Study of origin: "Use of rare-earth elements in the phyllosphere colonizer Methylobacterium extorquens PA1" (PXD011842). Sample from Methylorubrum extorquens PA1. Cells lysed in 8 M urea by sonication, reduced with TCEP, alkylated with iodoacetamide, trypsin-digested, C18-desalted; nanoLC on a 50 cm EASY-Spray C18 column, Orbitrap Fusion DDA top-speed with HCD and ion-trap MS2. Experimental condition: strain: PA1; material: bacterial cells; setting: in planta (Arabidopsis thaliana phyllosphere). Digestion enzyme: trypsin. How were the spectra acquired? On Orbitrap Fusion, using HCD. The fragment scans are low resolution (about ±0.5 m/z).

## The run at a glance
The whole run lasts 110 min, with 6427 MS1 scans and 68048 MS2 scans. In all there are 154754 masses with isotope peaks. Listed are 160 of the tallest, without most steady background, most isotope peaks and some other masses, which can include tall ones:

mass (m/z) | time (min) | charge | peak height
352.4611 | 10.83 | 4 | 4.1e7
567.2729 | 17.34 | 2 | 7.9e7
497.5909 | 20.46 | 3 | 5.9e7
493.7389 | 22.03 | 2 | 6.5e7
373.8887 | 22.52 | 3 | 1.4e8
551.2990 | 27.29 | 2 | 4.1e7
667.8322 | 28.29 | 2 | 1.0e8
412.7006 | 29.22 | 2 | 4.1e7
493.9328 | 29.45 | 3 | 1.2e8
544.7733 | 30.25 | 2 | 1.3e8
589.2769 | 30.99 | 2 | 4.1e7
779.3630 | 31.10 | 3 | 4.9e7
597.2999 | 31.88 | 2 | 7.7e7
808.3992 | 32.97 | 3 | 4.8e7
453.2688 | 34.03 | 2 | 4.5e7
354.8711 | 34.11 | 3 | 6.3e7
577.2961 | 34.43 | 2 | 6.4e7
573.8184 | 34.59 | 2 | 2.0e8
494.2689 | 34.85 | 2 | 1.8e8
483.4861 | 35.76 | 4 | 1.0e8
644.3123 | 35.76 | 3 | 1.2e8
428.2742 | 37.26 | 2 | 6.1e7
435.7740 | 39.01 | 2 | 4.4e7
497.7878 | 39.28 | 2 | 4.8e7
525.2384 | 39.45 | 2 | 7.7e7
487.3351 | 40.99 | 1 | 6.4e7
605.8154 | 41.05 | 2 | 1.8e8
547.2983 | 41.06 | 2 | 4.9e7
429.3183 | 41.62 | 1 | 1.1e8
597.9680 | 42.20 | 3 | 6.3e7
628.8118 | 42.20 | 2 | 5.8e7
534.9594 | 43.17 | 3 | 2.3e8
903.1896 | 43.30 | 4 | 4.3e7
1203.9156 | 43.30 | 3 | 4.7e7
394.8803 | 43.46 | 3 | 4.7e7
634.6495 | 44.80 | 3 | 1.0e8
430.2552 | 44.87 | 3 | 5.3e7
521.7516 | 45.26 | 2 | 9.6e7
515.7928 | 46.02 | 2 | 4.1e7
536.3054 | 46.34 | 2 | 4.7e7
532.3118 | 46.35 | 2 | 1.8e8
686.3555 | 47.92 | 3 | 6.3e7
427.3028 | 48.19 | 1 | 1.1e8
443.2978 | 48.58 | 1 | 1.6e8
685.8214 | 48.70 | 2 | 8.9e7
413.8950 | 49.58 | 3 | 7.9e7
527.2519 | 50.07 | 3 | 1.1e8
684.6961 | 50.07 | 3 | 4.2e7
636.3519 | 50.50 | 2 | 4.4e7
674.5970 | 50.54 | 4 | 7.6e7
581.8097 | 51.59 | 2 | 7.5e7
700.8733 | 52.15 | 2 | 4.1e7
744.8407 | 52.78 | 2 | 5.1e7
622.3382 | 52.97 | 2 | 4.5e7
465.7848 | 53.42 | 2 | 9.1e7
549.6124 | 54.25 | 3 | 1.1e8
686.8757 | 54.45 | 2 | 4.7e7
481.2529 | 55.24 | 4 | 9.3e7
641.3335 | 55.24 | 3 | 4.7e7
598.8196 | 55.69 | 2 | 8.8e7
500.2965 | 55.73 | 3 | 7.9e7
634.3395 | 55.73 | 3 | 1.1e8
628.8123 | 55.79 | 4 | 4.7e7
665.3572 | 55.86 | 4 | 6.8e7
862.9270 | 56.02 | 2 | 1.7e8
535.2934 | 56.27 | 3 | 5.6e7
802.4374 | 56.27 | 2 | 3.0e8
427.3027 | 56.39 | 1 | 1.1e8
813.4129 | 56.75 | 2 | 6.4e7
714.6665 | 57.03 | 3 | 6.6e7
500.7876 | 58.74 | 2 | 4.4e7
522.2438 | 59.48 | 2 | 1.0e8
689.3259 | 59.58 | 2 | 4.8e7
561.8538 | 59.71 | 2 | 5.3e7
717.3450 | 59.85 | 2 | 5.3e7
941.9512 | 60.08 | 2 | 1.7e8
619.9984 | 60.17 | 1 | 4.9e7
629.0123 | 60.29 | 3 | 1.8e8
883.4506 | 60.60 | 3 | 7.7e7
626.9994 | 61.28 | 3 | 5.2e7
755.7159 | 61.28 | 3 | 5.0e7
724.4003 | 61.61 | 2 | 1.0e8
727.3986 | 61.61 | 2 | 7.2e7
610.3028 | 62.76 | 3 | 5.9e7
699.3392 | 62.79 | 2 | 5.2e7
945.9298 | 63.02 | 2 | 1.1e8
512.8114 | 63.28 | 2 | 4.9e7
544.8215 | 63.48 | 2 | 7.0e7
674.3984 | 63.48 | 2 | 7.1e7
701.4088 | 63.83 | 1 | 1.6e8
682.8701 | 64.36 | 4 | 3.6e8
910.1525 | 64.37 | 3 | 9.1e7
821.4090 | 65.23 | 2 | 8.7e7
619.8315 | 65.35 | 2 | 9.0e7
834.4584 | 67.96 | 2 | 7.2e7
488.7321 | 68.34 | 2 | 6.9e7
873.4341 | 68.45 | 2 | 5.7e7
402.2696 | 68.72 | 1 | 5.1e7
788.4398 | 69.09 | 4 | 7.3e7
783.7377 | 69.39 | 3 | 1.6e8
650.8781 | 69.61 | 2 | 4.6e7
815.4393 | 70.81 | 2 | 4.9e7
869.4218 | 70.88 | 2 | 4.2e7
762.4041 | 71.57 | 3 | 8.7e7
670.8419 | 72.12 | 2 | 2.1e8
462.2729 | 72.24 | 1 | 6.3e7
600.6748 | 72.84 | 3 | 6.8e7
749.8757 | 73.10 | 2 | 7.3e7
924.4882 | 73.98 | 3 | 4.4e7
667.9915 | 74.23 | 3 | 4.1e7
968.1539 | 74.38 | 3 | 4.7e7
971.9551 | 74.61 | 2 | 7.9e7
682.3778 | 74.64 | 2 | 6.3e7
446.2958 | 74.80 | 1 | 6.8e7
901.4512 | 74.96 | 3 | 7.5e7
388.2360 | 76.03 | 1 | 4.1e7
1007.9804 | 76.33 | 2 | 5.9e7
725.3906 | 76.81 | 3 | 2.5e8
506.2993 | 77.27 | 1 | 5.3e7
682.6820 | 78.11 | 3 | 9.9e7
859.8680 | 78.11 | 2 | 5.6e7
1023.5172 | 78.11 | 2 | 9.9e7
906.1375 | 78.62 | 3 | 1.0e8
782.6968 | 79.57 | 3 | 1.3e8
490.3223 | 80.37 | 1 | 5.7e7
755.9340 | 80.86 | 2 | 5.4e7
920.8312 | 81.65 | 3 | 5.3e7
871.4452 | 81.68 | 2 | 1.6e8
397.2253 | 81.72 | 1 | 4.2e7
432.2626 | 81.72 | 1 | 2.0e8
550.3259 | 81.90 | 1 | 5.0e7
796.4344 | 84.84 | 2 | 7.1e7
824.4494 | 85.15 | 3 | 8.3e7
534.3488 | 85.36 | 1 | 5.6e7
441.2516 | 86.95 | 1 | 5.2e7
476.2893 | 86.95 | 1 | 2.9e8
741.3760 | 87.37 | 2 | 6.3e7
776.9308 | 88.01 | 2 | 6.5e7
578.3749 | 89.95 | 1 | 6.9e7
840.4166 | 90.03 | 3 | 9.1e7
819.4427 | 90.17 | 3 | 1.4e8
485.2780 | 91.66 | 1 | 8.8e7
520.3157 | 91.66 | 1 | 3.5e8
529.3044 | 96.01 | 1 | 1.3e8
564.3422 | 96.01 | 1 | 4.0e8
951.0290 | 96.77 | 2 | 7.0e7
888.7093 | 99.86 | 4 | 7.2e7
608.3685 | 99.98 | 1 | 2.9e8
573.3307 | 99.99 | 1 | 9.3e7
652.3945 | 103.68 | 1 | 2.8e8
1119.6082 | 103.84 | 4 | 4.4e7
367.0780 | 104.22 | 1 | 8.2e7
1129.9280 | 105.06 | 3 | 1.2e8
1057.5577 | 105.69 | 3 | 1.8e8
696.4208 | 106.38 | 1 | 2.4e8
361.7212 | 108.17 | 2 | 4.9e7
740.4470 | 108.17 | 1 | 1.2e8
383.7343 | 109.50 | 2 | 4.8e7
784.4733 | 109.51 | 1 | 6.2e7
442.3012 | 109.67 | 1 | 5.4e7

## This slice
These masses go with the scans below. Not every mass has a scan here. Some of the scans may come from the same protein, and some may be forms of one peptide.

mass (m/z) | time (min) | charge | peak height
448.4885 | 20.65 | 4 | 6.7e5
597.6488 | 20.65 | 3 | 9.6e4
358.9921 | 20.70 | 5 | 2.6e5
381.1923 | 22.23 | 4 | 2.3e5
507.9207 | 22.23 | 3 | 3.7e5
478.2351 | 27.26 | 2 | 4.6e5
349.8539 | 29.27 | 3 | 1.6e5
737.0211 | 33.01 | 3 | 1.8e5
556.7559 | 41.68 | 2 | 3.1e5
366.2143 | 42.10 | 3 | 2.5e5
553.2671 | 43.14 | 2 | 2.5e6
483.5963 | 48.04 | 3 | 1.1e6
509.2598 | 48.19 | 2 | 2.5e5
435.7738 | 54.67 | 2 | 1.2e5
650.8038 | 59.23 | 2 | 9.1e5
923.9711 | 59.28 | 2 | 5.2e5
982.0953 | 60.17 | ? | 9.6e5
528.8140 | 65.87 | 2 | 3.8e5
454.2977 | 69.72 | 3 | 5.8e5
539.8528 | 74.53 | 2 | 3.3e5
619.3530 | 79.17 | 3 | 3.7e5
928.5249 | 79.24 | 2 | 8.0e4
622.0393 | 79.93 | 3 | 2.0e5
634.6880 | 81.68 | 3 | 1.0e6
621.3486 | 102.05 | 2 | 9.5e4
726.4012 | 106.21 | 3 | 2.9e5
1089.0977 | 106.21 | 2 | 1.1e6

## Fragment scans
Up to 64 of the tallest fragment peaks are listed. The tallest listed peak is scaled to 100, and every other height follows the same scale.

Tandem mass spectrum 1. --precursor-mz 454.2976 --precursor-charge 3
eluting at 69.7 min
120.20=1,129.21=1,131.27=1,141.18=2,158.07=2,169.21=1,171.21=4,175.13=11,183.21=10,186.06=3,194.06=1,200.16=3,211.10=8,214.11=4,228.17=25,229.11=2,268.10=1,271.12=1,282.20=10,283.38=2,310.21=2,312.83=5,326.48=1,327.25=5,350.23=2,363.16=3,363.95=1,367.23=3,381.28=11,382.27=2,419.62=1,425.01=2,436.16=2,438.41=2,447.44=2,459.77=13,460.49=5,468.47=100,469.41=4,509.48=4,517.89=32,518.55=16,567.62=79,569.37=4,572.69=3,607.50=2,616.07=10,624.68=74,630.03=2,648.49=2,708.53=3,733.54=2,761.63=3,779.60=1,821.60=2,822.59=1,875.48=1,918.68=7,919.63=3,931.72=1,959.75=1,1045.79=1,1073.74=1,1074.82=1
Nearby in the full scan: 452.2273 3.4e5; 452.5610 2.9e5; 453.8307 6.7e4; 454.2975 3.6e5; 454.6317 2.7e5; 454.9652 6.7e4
Peak identities:
- y1 +R, 175.13
- y5, 569.37
- y6^2 +R, 363.16
- y8^2 +PL, 468.47
- y8^3, 312.83
- y9^2 +V, 517.89
- y10^2 +V, 567.62
- y11^2 +N, 624.68
- b2 +LN, 228.17
- b3 +V, 327.25
- y6-NH3, 708.53
- y8-NH3, 918.68
- y11-NH3^2, 616.07
- b2-NH3, 211.10
- a2, 200.16
- y8-NH3^2 or y8-H2O^2, 459.77
- y8-NH3 13C, 919.63
Match: LNVVPLRLPALR
Probability correct: 0.99
Other candidates: none
Protein: DNA-binding transcriptional regulator NtrC (glnG, A0A1S1P8H2, Methylorubrum extorquens)

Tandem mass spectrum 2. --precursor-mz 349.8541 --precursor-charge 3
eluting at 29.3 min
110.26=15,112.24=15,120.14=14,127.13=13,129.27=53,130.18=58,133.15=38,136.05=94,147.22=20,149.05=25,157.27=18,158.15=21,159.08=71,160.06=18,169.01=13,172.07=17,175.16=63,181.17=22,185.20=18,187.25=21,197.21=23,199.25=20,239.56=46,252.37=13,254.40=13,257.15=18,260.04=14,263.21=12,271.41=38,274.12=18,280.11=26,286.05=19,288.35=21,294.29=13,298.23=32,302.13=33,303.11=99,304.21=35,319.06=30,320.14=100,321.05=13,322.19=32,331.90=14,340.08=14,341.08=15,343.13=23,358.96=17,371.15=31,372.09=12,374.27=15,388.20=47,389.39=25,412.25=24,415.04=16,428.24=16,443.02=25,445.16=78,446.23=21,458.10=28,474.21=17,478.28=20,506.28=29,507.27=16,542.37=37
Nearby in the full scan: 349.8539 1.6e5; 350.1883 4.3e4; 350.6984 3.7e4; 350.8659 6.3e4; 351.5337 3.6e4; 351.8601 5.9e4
Peak identities:
- y1 +R, 175.16
- y2 +V, 274.12
- y3 +N, 388.20
- y4 +G, 445.16
- y5 +P, 542.37
- y7^2 +RW, 443.02
- b2 +YR, 320.14
- b3 +W, 506.28
- y2-NH3, 257.15
- a3, 478.28
- b4^2 or b2-H2O, 302.13
- Y immonium, 136.05
- W immonium, 159.08
- y4 13C, 446.23
Match: YRWPGNVR
Probability correct: 0.99
Other candidates: none
Protein: DNA-binding transcriptional regulator NtrC (glnG, A0A1S1P8H2, Methylorubrum extorquens)

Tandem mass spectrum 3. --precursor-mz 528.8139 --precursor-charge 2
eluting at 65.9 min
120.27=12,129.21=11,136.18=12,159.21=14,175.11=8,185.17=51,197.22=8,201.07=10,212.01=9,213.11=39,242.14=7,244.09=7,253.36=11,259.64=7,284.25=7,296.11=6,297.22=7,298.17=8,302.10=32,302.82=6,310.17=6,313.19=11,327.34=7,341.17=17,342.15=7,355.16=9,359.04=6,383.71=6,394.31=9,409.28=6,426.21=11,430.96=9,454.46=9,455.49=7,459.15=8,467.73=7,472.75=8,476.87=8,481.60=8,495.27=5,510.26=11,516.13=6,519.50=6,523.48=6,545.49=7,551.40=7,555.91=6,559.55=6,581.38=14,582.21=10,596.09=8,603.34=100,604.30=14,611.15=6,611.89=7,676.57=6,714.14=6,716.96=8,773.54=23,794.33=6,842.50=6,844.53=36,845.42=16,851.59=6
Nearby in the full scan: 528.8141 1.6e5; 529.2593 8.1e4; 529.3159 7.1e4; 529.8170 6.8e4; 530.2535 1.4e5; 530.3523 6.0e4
Peak identities:
- y1 +R, 175.11
- y5, 603.34
- y5^2, 302.10
- y7 +GL, 773.54
- y8 +A, 844.53
- b2 +VL, 213.11
- b3 +A, 284.25
- b4 +G, 341.17
- b5 +L, 454.46
- b6 +P, 551.40
- a2, 185.17
- a4, 313.19
- F immonium, 120.27
- y5 13C, 604.30
- y8 13C, 845.42
Match: VLAGLPFSPR
Probability correct: 0.99
Other candidates: none
Protein: Glycosyl transferase (KEC54_10050, A0AAX3WKC8, Methylorubrum extorquens)

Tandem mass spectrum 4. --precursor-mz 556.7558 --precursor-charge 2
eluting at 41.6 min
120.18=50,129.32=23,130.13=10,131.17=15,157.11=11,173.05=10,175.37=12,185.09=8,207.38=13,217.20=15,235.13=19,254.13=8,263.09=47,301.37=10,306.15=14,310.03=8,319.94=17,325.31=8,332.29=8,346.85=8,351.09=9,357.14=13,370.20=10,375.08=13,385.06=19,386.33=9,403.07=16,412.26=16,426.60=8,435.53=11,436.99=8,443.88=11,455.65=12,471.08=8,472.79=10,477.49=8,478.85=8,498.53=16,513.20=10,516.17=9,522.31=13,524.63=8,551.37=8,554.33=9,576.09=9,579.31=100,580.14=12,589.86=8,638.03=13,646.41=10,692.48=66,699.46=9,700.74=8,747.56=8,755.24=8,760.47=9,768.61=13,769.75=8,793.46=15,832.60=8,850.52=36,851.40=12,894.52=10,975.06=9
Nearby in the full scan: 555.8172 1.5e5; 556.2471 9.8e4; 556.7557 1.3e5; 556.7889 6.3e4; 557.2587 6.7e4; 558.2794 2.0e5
Peak identities:
- y1 +R, 175.37
- y2 +M, 306.15
- y4 +SE, 522.31
- y5 +G, 579.31
- y6 +I, 692.48
- y6^2, 346.85
- y7 +T, 793.46
- y8 +G, 850.52
- b2 +FD, 263.09
- y1-H2O, 157.11
- b4-H2O, 403.07
- a2, 235.13
- y5 13C, 580.14
- y8 13C, 851.40
Match: FDGTIGSEMR
Probability correct: 0.99
Other candidates: none
Protein: ABC transporter (BK022_10750, A0A1S1P6G6, Methylorubrum extorquens)

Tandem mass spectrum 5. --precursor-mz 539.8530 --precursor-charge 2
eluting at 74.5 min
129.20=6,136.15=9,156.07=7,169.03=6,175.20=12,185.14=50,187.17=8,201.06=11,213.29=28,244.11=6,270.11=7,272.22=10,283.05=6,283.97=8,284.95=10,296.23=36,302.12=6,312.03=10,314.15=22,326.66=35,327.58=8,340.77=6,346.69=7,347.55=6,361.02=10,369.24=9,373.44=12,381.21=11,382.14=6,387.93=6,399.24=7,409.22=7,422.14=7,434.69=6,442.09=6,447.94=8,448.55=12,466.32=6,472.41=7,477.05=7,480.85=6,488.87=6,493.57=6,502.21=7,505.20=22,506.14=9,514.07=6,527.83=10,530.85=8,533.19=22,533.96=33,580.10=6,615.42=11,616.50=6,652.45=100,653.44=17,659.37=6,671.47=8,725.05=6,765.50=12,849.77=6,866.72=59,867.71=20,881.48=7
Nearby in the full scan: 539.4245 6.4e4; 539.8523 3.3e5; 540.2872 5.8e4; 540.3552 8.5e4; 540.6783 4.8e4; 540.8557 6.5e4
Peak identities:
- y1 +R, 175.20
- y2 +P, 272.22
- y6, 652.45
- y6^2, 326.66
- y7 +L, 765.50
- y8 +T, 866.72
- b2 +IV, 213.29
- b3 +T, 314.15
- b3-H2O, 296.23
- a2, 185.14
- a4, 399.24
- p-H2O^2, 530.85
- y6 13C, 653.44
- y8 13C, 867.71
Match: IVTLPIGLPR
Probability correct: 0.99
Other candidates: none
Protein: M48 family metalloprotease (KEC54_07755, A0AAX3WM41, Methylorubrum extorquens)

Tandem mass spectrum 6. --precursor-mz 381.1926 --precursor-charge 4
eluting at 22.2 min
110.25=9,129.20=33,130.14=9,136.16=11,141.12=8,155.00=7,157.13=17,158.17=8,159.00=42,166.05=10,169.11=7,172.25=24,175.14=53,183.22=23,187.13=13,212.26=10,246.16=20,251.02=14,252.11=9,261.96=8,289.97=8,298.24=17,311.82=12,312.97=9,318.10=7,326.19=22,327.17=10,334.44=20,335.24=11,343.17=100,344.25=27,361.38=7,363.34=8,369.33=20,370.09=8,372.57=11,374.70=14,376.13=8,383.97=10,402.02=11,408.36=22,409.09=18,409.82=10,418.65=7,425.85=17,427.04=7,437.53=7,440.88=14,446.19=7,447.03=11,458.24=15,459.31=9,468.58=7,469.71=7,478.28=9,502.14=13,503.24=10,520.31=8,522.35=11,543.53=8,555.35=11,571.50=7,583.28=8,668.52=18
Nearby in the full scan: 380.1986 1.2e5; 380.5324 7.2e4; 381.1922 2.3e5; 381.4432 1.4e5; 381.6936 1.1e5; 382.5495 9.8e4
Peak identities:
- y1 +R, 175.14
- y2 +A, 246.16
- y3 +P, 343.17
- y3^2, 172.25
- y4 +D, 458.24
- y9^2, 543.53
- b2 +DA, 187.13
- y1-H2O, 157.13
- b2-H2O, 169.11
- b7-H2O^2, 418.65
- a2, 159.00
- y11^2 or y6, 668.52
Match: DAIHC[Carbamidomethyl]EKPIDPAR
Probability correct: 0.99
Other candidates: none
Protein: Response regulator (BK022_14300, A0A1S1P890, Methylorubrum extorquens)

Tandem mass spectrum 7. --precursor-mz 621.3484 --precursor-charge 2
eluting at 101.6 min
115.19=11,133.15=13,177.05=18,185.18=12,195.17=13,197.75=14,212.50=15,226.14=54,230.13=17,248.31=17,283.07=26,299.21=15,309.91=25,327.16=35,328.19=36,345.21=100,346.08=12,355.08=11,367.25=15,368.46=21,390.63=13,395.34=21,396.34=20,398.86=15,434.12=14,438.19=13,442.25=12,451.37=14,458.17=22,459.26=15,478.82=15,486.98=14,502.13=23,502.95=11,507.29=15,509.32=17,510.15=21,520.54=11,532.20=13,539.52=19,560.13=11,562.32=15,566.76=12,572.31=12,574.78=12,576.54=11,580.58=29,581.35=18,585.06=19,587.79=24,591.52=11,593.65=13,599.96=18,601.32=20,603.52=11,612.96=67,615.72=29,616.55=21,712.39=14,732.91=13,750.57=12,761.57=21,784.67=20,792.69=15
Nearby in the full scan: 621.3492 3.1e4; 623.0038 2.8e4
Peak identities:
- y3 +PQT, 345.21
- y4 +L, 458.17
- y2-H2O, 230.13
- y3-H2O, 327.16
- y3-NH3, 328.19
- b4-H2O, 355.08
- a2, 177.05
Match: GFPANLLALPQT
Probability correct: 0.50
Other candidates: none
Protein: SMP-30/gluconolactonase/LRE family protein (KEC54_00075, A0AAX3WF97, Methylorubrum extorquens), if the peptide is right

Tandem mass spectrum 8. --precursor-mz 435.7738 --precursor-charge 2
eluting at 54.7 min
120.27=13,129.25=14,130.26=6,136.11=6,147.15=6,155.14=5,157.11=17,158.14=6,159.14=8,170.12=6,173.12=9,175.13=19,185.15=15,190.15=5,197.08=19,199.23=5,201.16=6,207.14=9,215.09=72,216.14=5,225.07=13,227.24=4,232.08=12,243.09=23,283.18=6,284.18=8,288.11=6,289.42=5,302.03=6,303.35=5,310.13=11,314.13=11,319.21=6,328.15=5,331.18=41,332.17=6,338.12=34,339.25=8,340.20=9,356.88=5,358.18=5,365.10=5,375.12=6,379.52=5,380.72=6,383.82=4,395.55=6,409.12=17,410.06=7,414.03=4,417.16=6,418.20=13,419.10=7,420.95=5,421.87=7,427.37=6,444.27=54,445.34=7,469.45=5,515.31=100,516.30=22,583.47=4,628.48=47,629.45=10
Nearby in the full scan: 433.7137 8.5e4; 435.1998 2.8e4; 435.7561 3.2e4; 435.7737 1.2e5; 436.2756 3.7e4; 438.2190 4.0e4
Peak identities:
- y1 +R, 175.13
- y2 +G, 232.08
- y3 +V, 331.18
- y4 +I, 444.27
- y5 +A, 515.31
- y6 +I, 628.48
- b2 +EL, 243.09
- y1-H2O, 157.11
- y3-NH3, 314.13
- b2-H2O, 225.07
- b3-H2O, 338.12
- b4-H2O, 409.12
- a2, 215.09
- a3, 328.15
- y4 13C, 445.34
- y5 13C, 516.30
- y6 13C, 629.45
Match: ELIAIVGR
Probability correct: 0.98
Other candidates: none
Protein: DNA-binding transcriptional regulator NtrC (glnG, A0A1S1P8H2, Methylorubrum extorquens)

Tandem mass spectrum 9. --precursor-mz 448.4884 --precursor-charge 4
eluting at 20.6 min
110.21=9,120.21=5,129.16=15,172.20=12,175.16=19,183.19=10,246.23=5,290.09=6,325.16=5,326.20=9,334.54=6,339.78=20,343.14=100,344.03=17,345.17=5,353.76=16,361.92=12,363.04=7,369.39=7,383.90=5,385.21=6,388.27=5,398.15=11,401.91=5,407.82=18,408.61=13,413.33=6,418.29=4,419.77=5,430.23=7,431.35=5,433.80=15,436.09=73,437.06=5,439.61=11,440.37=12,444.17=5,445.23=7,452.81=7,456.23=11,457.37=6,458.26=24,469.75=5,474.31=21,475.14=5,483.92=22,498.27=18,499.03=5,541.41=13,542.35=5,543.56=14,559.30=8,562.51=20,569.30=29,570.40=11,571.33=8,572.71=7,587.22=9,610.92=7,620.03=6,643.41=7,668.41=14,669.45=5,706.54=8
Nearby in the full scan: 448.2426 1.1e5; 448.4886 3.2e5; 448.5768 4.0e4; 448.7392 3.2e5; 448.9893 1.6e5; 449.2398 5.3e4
Relative to scan 6, the neutral mass is about 269.18 Da heavier. The peaks in common include that scan's y1, y2, y3, y3^2, y4 and y9^2. Moved by the same mass: that scan's b2 to 456.23 (b4 here).
Peak identities:
- y1 +R, 175.16
- y2 +A, 246.23
- y3 +P, 343.14
- y3^2, 172.20
- y4 +D, 458.26
- y6 +PI, 668.41
- y9^2 +C[Carbamidomethyl]EK, 543.56
- b3 +LRD, 385.21
- b4 +A, 456.23
- b5 +I, 569.30
- b6 +H, 706.54
- b6^2, 353.76
- b7^2 +C[Carbamidomethyl], 433.80
- b8^2 +E, 498.27
- b9^2 +K, 562.51
- b10^2 +P, 610.92
- b12^3 +ID, 483.92
- y3-H2O, 325.16
- y3-NH3, 326.20
- H immonium, 110.21
- b5 13C, 570.40
- y6 13C, 669.45
Match: LRDAIHC[Carbamidomethyl]EKPIDPAR
Probability correct: 0.99
Other candidates: none
Protein: Response regulator (BK022_14300, A0A1S1P890, Methylorubrum extorquens)

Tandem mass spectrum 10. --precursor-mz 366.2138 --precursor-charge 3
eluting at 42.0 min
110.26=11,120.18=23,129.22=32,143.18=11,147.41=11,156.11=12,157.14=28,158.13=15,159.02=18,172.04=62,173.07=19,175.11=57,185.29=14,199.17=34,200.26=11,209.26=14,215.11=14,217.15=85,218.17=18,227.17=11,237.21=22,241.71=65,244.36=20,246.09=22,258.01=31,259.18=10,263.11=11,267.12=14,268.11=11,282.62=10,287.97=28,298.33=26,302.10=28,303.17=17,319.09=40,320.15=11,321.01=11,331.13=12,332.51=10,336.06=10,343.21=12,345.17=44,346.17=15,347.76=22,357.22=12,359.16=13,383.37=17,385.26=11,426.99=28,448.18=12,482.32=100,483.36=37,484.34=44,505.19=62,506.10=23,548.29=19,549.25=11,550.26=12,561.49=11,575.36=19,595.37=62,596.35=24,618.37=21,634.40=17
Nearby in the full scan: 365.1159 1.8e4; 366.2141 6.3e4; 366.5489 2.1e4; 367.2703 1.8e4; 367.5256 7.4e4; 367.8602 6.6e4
Peak identities:
- y1 +R, 175.11
- y2 +A, 246.09
- y3 +V, 345.17
- y4 +H, 482.32
- y4^2, 241.71
- y5 +I, 595.37
- y5^2, 298.33
- y5^3, 199.17
- y7^2 +GL, 383.37
- y8^2 +S, 426.99
- y1-H2O, 157.14
- a2, 217.15
- y5 13C, 596.35
Match: MISGLIHVAR
Probability correct: 0.99
Other candidates: none
Protein: Glycosyl transferase (KEC54_10050, A0AAX3WKC8, Methylorubrum extorquens)

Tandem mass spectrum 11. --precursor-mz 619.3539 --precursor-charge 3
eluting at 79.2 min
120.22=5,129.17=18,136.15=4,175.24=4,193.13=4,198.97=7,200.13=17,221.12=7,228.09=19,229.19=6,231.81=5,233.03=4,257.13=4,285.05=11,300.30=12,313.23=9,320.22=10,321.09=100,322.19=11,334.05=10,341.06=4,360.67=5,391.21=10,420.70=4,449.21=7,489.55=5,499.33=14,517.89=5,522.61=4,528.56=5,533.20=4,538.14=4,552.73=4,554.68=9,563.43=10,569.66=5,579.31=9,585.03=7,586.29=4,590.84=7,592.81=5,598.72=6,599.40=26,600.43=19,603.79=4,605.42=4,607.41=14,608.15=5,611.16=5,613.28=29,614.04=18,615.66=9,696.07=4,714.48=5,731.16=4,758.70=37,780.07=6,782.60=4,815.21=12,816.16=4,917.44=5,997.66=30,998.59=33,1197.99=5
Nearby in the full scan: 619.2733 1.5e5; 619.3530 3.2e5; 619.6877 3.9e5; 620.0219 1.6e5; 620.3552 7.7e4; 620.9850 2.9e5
Peak identities:
- y1 +R, 175.24
- y5, 599.40
- y5^2, 300.30
- y6 +D, 714.48
- y8 +PW, 997.66
- y8^2, 499.33
- y13^2, 758.70
- y14^2 +I, 815.21
- b3 +GGI, 228.09
- b4 +I, 341.06
- a3, 200.13
- a4, 313.23
- Y immonium, 136.15
Match: GGIIGYVAKPWDPTLLR
Probability correct: 0.99
Other candidates: none
Protein: histidine kinase (Mchl_3068, B7KRH0, Methylorubrum extorquens)

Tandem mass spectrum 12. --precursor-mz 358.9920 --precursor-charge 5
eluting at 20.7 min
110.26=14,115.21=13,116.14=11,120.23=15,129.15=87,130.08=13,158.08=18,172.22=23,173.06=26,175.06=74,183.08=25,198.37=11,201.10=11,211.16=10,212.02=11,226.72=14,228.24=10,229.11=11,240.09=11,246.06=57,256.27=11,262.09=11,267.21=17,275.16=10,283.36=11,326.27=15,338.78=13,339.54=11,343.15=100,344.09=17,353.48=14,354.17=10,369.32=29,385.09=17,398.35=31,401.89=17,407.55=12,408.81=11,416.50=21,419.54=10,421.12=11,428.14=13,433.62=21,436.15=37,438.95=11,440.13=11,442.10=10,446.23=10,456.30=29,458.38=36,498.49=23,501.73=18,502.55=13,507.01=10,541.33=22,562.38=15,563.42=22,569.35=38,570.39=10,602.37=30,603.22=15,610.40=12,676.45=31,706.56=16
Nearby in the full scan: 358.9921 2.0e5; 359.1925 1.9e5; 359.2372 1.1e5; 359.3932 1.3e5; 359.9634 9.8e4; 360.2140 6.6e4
Same neutral mass as scan 9, at another charge and at about the same time. The peaks in common include scan 9's b5, b7^2, b8^2, b9^2, y1, y2, y3 and y4.
Peak identities:
- y1 +R, 175.06
- y2 +A, 246.06
- y3 +P, 343.15
- y4 +D, 458.38
- b3 +LRD, 385.09
- b4 +A, 456.30
- b5 +I, 569.35
- b7^2 +HC[Carbamidomethyl], 433.62
- b8^2 +E, 498.49
- b9^2 +K, 562.38
- b5 13C, 570.39
Match: LRDAIHC[Carbamidomethyl]EKPIDPAR
Probability correct: 0.99
Other candidates: none
Protein: Response regulator (BK022_14300, A0A1S1P890, Methylorubrum extorquens)

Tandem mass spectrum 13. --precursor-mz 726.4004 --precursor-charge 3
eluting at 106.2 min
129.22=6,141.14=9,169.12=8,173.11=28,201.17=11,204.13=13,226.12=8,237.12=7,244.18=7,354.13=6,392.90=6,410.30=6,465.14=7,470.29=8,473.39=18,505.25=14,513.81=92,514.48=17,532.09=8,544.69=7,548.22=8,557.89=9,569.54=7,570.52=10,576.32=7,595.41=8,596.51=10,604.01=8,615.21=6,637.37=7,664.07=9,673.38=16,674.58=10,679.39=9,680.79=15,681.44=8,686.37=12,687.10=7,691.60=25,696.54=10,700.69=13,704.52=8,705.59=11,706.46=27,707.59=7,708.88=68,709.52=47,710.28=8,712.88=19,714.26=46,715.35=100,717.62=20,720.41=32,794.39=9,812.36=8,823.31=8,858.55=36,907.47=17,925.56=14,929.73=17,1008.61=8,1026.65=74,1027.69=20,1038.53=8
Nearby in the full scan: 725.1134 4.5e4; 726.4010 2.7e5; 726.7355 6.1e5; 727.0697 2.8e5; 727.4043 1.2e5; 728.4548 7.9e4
Peak identities:
- y2 +GK, 204.13
- y5 +GLV, 473.39
- y5^2, 237.12
- y7 +TV, 673.38
- y9 +GQ, 858.55
- y11 +PA, 1026.65
- y11^2, 513.81
- y12^2 +I, 570.52
- b2 +TV, 201.17
- b7, 812.36
- b8 +L, 925.56
- b9 +L, 1038.53
- b10^2 +I, 576.32
- y1-H2O, 129.22
- y11-H2O, 1008.61
- b6-H2O, 679.39
- b7-H2O, 794.39
- b8-H2O, 907.47
- a2, 173.11
- p-H2O^3, 720.41
- y11 13C, 1027.69
Match: TVFSDFDLLIPAGQTVGLVGK
Probability correct: 0.99
Other candidates: none
Protein: ABC transporter (BK022_10750, A0A1S1P6G6, Methylorubrum extorquens)

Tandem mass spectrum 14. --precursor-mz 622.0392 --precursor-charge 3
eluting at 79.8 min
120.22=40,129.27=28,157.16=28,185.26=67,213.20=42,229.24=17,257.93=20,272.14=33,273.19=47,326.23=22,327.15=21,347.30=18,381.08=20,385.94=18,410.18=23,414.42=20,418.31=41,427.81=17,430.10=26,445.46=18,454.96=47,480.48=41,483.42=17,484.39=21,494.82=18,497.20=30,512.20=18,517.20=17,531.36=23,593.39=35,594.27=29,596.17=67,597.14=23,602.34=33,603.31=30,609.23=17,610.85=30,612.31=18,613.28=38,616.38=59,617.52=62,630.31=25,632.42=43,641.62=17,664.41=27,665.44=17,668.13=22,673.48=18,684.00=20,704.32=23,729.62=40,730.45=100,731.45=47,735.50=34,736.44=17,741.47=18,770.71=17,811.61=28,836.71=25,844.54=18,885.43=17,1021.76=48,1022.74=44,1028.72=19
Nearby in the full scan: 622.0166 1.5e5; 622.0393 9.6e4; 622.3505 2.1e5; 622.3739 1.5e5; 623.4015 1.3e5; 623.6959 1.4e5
Peak identities:
- y3 +ATR, 347.30
- y4 +A, 418.31
- y5 +L, 531.36
- y6 +A, 602.34
- y7 +A, 673.48
- y8 +G, 730.45
- y15^2, 741.47
- b4, 512.20
- b7 +IEG, 811.61
- b8^2 +P, 454.96
- b9 +L, 1021.76
- b11^2 +IG, 596.17
- y1-H2O, 157.16
- b17-H2O^2, 836.71
- a4, 484.39
- p-H2O^3, 616.38
- y8 13C, 731.45
Match: ILREIEGPLIGAALAATR
Probability correct: 0.99
Other candidates: none
Protein: DNA-binding transcriptional regulator NtrC (glnG, A0A1S1P8H2, Methylorubrum extorquens)

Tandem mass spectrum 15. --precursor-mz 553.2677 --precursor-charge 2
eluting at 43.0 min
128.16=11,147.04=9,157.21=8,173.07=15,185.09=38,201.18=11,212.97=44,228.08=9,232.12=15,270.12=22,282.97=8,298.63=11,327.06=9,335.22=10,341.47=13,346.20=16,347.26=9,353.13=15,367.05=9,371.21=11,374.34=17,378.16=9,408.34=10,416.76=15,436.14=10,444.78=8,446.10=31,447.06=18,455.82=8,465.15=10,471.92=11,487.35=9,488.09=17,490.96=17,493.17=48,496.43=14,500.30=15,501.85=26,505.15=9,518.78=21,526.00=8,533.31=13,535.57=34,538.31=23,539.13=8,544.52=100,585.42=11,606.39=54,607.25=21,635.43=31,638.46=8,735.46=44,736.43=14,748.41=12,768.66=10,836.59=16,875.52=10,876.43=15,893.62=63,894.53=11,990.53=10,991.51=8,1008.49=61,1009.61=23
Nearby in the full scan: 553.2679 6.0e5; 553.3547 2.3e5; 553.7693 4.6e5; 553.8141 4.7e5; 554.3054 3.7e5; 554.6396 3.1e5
Peak identities:
- y2 +GR, 232.12
- y3 +N, 346.20
- y4 +F, 493.17
- y5 +L, 606.39
- y6 +E, 735.46
- y7 +T, 836.59
- y8 +G, 893.62
- y9 +D, 1008.49
- b2 +PD, 212.97
- b3 +G, 270.12
- b4 +T, 371.21
- b5 +E, 500.30
- y1-H2O, 157.21
- y8-NH3, 876.43
- b4-H2O, 353.13
- a2, 185.09
- p-H2O^2, 544.52
- y5 13C, 607.25
- y6 13C, 736.43
- y8 13C, 894.53
- y9 13C, 1009.61
Match: PDGTELFNGR
Probability correct: 0.99
Other candidates: none
Protein: Response regulator (BK022_14300, A0A1S1P890, Methylorubrum extorquens)

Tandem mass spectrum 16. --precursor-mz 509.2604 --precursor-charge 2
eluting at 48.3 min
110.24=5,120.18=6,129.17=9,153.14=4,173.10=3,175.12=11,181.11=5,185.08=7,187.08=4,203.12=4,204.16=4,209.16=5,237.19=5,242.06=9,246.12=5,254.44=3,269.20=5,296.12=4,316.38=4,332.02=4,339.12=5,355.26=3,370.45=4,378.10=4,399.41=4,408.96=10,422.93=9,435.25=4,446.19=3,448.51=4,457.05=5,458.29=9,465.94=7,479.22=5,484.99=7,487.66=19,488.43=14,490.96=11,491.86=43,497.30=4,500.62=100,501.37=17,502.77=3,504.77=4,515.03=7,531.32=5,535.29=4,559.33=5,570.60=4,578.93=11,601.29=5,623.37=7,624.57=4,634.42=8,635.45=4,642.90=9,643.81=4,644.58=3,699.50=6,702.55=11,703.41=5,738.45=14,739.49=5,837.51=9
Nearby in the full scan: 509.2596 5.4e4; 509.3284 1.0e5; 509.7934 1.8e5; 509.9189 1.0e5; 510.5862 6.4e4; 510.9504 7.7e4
Peak identities: none made
Match: no reliable match

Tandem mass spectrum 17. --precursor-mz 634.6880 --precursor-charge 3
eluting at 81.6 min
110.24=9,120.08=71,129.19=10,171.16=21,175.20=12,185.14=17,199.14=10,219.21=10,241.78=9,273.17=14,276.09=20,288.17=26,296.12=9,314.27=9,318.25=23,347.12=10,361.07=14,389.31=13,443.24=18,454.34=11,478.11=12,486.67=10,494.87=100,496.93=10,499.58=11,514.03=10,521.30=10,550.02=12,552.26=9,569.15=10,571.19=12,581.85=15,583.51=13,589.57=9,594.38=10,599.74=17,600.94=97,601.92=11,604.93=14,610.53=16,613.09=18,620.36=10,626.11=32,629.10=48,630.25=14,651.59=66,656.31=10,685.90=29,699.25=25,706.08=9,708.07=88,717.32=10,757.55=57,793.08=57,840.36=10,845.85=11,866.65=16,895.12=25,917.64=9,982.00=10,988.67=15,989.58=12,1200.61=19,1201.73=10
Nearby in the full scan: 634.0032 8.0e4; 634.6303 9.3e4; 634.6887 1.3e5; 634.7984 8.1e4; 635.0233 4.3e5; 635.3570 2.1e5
Peak identities:
- y5, 521.30
- y6 +V, 620.36
- y9 +PDR, 988.67
- y9^2, 494.87
- y10^2 +D, 552.26
- y11 +P, 1200.61
- y11^2, 600.94
- y12^2 +T, 651.59
- y13^2 +L, 708.07
- y14^2 +V, 757.55
- y15^2 +A, 793.08
- y16^2 +F, 866.65
- y17^2 +G, 895.12
- b2 +IG, 171.16
- b3 +F, 318.25
- b4 +A, 389.31
- y1-H2O, 129.19
- p-H2O^3, 629.10
- F immonium, 120.08
- y9 13C, 989.58
- y11 13C, 1201.73
Match: IGFAVLTPDPDRVVAGFK
Probability correct: 0.99
Other candidates: none
Protein: SMP-30/gluconolactonase/LRE family protein (KEC54_00075, A0AAX3WF97, Methylorubrum extorquens)

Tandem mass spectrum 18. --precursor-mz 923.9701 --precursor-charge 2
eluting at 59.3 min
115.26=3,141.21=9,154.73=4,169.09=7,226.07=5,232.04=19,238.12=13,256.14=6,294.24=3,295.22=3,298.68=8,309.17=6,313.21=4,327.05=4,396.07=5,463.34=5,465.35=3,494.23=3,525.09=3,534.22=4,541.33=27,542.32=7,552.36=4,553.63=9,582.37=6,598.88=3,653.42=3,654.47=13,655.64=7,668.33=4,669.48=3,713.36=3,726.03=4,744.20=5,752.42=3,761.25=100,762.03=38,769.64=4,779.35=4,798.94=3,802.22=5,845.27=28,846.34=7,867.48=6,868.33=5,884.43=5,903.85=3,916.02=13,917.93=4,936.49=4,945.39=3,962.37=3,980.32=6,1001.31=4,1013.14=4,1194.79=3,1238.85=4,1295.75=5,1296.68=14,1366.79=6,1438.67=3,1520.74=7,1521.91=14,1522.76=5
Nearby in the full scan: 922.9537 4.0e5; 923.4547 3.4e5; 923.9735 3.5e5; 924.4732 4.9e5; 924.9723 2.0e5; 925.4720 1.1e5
Peak identities:
- y2 +GR, 232.04
- y5 +PLV, 541.33
- y6 +I, 654.47
- y12, 1295.75
- y13 +A, 1366.79
- y15 +PG, 1520.74
- y15^2, 761.25
- y17^2 +PA, 845.27
- b3 +GTP, 256.14
- b4 +A, 327.05
- b7 +PGA, 552.36
- y3-H2O, 313.21
- b2-H2O, 141.21
- b3-H2O, 238.12
- b4-H2O, 309.17
- b6-H2O, 463.34
- b7-H2O, 534.22
- y5 13C, 542.32
- y6 13C, 655.64
Match: GTPAPGAGPENEDIPLVGR
Probability correct: 0.99
Other candidates: none
Protein: DNA-binding transcriptional regulator NtrC (glnG, A0A1S1P8H2, Methylorubrum extorquens)

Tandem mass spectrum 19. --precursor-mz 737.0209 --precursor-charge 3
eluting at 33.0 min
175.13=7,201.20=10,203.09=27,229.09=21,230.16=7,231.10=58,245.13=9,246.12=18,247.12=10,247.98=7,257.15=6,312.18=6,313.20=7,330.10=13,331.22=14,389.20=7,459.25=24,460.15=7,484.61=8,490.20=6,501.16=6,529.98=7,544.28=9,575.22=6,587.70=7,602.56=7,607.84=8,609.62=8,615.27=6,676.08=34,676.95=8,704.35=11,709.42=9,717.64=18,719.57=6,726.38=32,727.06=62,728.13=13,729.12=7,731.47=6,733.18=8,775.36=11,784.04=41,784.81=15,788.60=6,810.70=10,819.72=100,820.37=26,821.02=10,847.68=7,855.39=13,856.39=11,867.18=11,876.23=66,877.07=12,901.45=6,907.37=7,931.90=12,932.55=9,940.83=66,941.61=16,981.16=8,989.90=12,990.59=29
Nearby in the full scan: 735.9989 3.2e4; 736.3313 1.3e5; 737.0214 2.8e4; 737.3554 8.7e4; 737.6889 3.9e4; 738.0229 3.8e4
Peak identities:
- y1 +R, 175.13
- y2 +R, 331.22
- y12^2, 676.08
- y13^2 +T, 726.38
- y13^3, 484.61
- y14^2 +D, 784.04
- y15^2 +A, 819.72
- y16^2 +I, 876.23
- y17^2 +E, 940.83
- y18^2 +V, 989.90
- b2 +TE, 231.10
- b3 +V, 330.10
- b4 +E, 459.25
- y18-H2O^2, 981.16
- b3-H2O, 312.18
- a2, 203.09
- a5, 544.28
- b4 13C, 460.15
Match: TEVEIADTPQAHEAEAADRR
Probability correct: 0.99
Other candidates: none
Protein: histidine kinase (Mchl_3068, B7KRH0, Methylorubrum extorquens)

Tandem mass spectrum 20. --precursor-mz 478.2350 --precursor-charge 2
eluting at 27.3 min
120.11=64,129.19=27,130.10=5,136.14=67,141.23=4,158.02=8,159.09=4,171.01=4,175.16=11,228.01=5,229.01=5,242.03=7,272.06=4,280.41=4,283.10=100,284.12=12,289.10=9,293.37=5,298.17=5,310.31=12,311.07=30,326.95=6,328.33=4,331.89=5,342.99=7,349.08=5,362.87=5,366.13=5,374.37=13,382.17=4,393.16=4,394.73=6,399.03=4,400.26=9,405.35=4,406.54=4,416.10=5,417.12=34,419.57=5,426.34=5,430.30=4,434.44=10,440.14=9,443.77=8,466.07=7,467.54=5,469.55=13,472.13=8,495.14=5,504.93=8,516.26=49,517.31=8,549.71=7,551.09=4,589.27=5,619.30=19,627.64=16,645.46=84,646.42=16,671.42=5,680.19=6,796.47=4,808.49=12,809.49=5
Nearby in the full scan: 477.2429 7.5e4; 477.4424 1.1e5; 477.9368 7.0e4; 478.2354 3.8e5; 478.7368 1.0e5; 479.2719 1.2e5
Peak identities:
- y1 +R, 175.16
- y3 +GG, 289.10
- y4 +Q, 417.12
- y5 +V, 516.26
- y6 +E, 645.46
- y7 +Y, 808.49
- b2 +FY, 311.07
- b3 +E, 440.14
- y1-NH3, 158.02
- y3-NH3, 272.06
- y4-NH3, 400.26
- a2, 283.10
- Y immonium, 136.14
- y5 13C, 517.31
- y6 13C, 646.42
- y7 13C, 809.49
Match: FYEVQGGR
Probability correct: 0.99
Other candidates: none
Protein: ABC transporter (BK022_10750, A0A1S1P6G6, Methylorubrum extorquens)

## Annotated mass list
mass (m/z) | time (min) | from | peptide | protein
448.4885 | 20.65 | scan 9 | LRDAIHC[Carbamidomethyl]EKPIDPAR | Response regulator (A0A1S1P890)
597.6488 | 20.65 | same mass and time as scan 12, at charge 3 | LRDAIHC[Carbamidomethyl]EKPIDPAR | Response regulator (A0A1S1P890)
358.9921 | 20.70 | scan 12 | LRDAIHC[Carbamidomethyl]EKPIDPAR | Response regulator (A0A1S1P890)
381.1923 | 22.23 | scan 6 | DAIHC[Carbamidomethyl]EKPIDPAR | Response regulator (A0A1S1P890)
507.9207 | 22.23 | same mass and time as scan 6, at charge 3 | DAIHC[Carbamidomethyl]EKPIDPAR | Response regulator (A0A1S1P890)
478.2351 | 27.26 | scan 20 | FYEVQGGR | ABC transporter (A0A1S1P6G6)
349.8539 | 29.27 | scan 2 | YRWPGNVR | glnG
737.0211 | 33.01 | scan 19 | TEVEIADTPQAHEAEAADRR | histidine kinase (B7KRH0)
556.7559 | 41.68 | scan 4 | FDGTIGSEMR | ABC transporter (A0A1S1P6G6)
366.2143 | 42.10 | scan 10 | MISGLIHVAR | Glycosyl transferase (A0AAX3WKC8)
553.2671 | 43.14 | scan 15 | PDGTELFNGR | Response regulator (A0A1S1P890)
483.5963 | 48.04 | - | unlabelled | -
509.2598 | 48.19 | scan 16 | unlabelled | -
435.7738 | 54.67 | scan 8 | ELIAIVGR | glnG
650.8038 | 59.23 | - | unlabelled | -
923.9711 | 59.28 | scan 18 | GTPAPGAGPENEDIPLVGR | glnG
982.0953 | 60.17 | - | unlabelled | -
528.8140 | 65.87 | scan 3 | VLAGLPFSPR | Glycosyl transferase (A0AAX3WKC8)
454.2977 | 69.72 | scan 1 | LNVVPLRLPALR | glnG
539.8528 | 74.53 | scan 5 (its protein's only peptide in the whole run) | IVTLPIGLPR | M48 family metalloprotease (A0AAX3WM41) (rests on one peptide)
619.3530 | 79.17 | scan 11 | GGIIGYVAKPWDPTLLR | histidine kinase (B7KRH0)
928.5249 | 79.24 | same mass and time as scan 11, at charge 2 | GGIIGYVAKPWDPTLLR | histidine kinase (B7KRH0)
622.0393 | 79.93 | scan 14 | ILREIEGPLIGAALAATR | glnG
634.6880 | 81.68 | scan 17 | IGFAVLTPDPDRVVAGFK | SMP-30/gluconolactonase/LRE family protein (A0AAX3WF97)
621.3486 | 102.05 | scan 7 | GFPANLLALPQT (uncertain) | SMP-30/gluconolactonase/LRE family protein (A0AAX3WF97), if the peptide is right
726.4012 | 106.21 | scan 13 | TVFSDFDLLIPAGQTVGLVGK | ABC transporter (A0A1S1P6G6)
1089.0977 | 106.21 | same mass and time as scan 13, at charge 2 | TVFSDFDLLIPAGQTVGLVGK | ABC transporter (A0A1S1P6G6)

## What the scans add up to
- Scans 1, 2, 8, 14 and 18: 5 peptides of DNA-binding transcriptional regulator NtrC (glnG, A0A1S1P8H2, Methylorubrum extorquens). These scans cover residues 110-117, 124-142, 300-311, 349-356 and 440-457 of its 490 residues.
- Scans 3 and 10: 2 peptides of Glycosyl transferase (KEC54_10050, A0AAX3WKC8, Methylorubrum extorquens). These scans cover residues 1-10 and 151-160 of its 173 residues.
- Scans 4, 13 and 20: 3 peptides of ABC transporter (BK022_10750, A0A1S1P6G6, Methylorubrum extorquens). These scans cover residues 229-238, 358-378 and 393-400 of its 588 residues.
- Scans 6, 9, 12 and 15: 3 peptides of Response regulator (BK022_14300, A0A1S1P890, Methylorubrum extorquens). These scans cover residues 2-11 and 100-114 of its 126 residues.
- Scans 11 and 19: 2 peptides of histidine kinase (Mchl_3068, B7KRH0, Methylorubrum extorquens). These scans cover residues 96-112 and 177-196 of its 622 residues.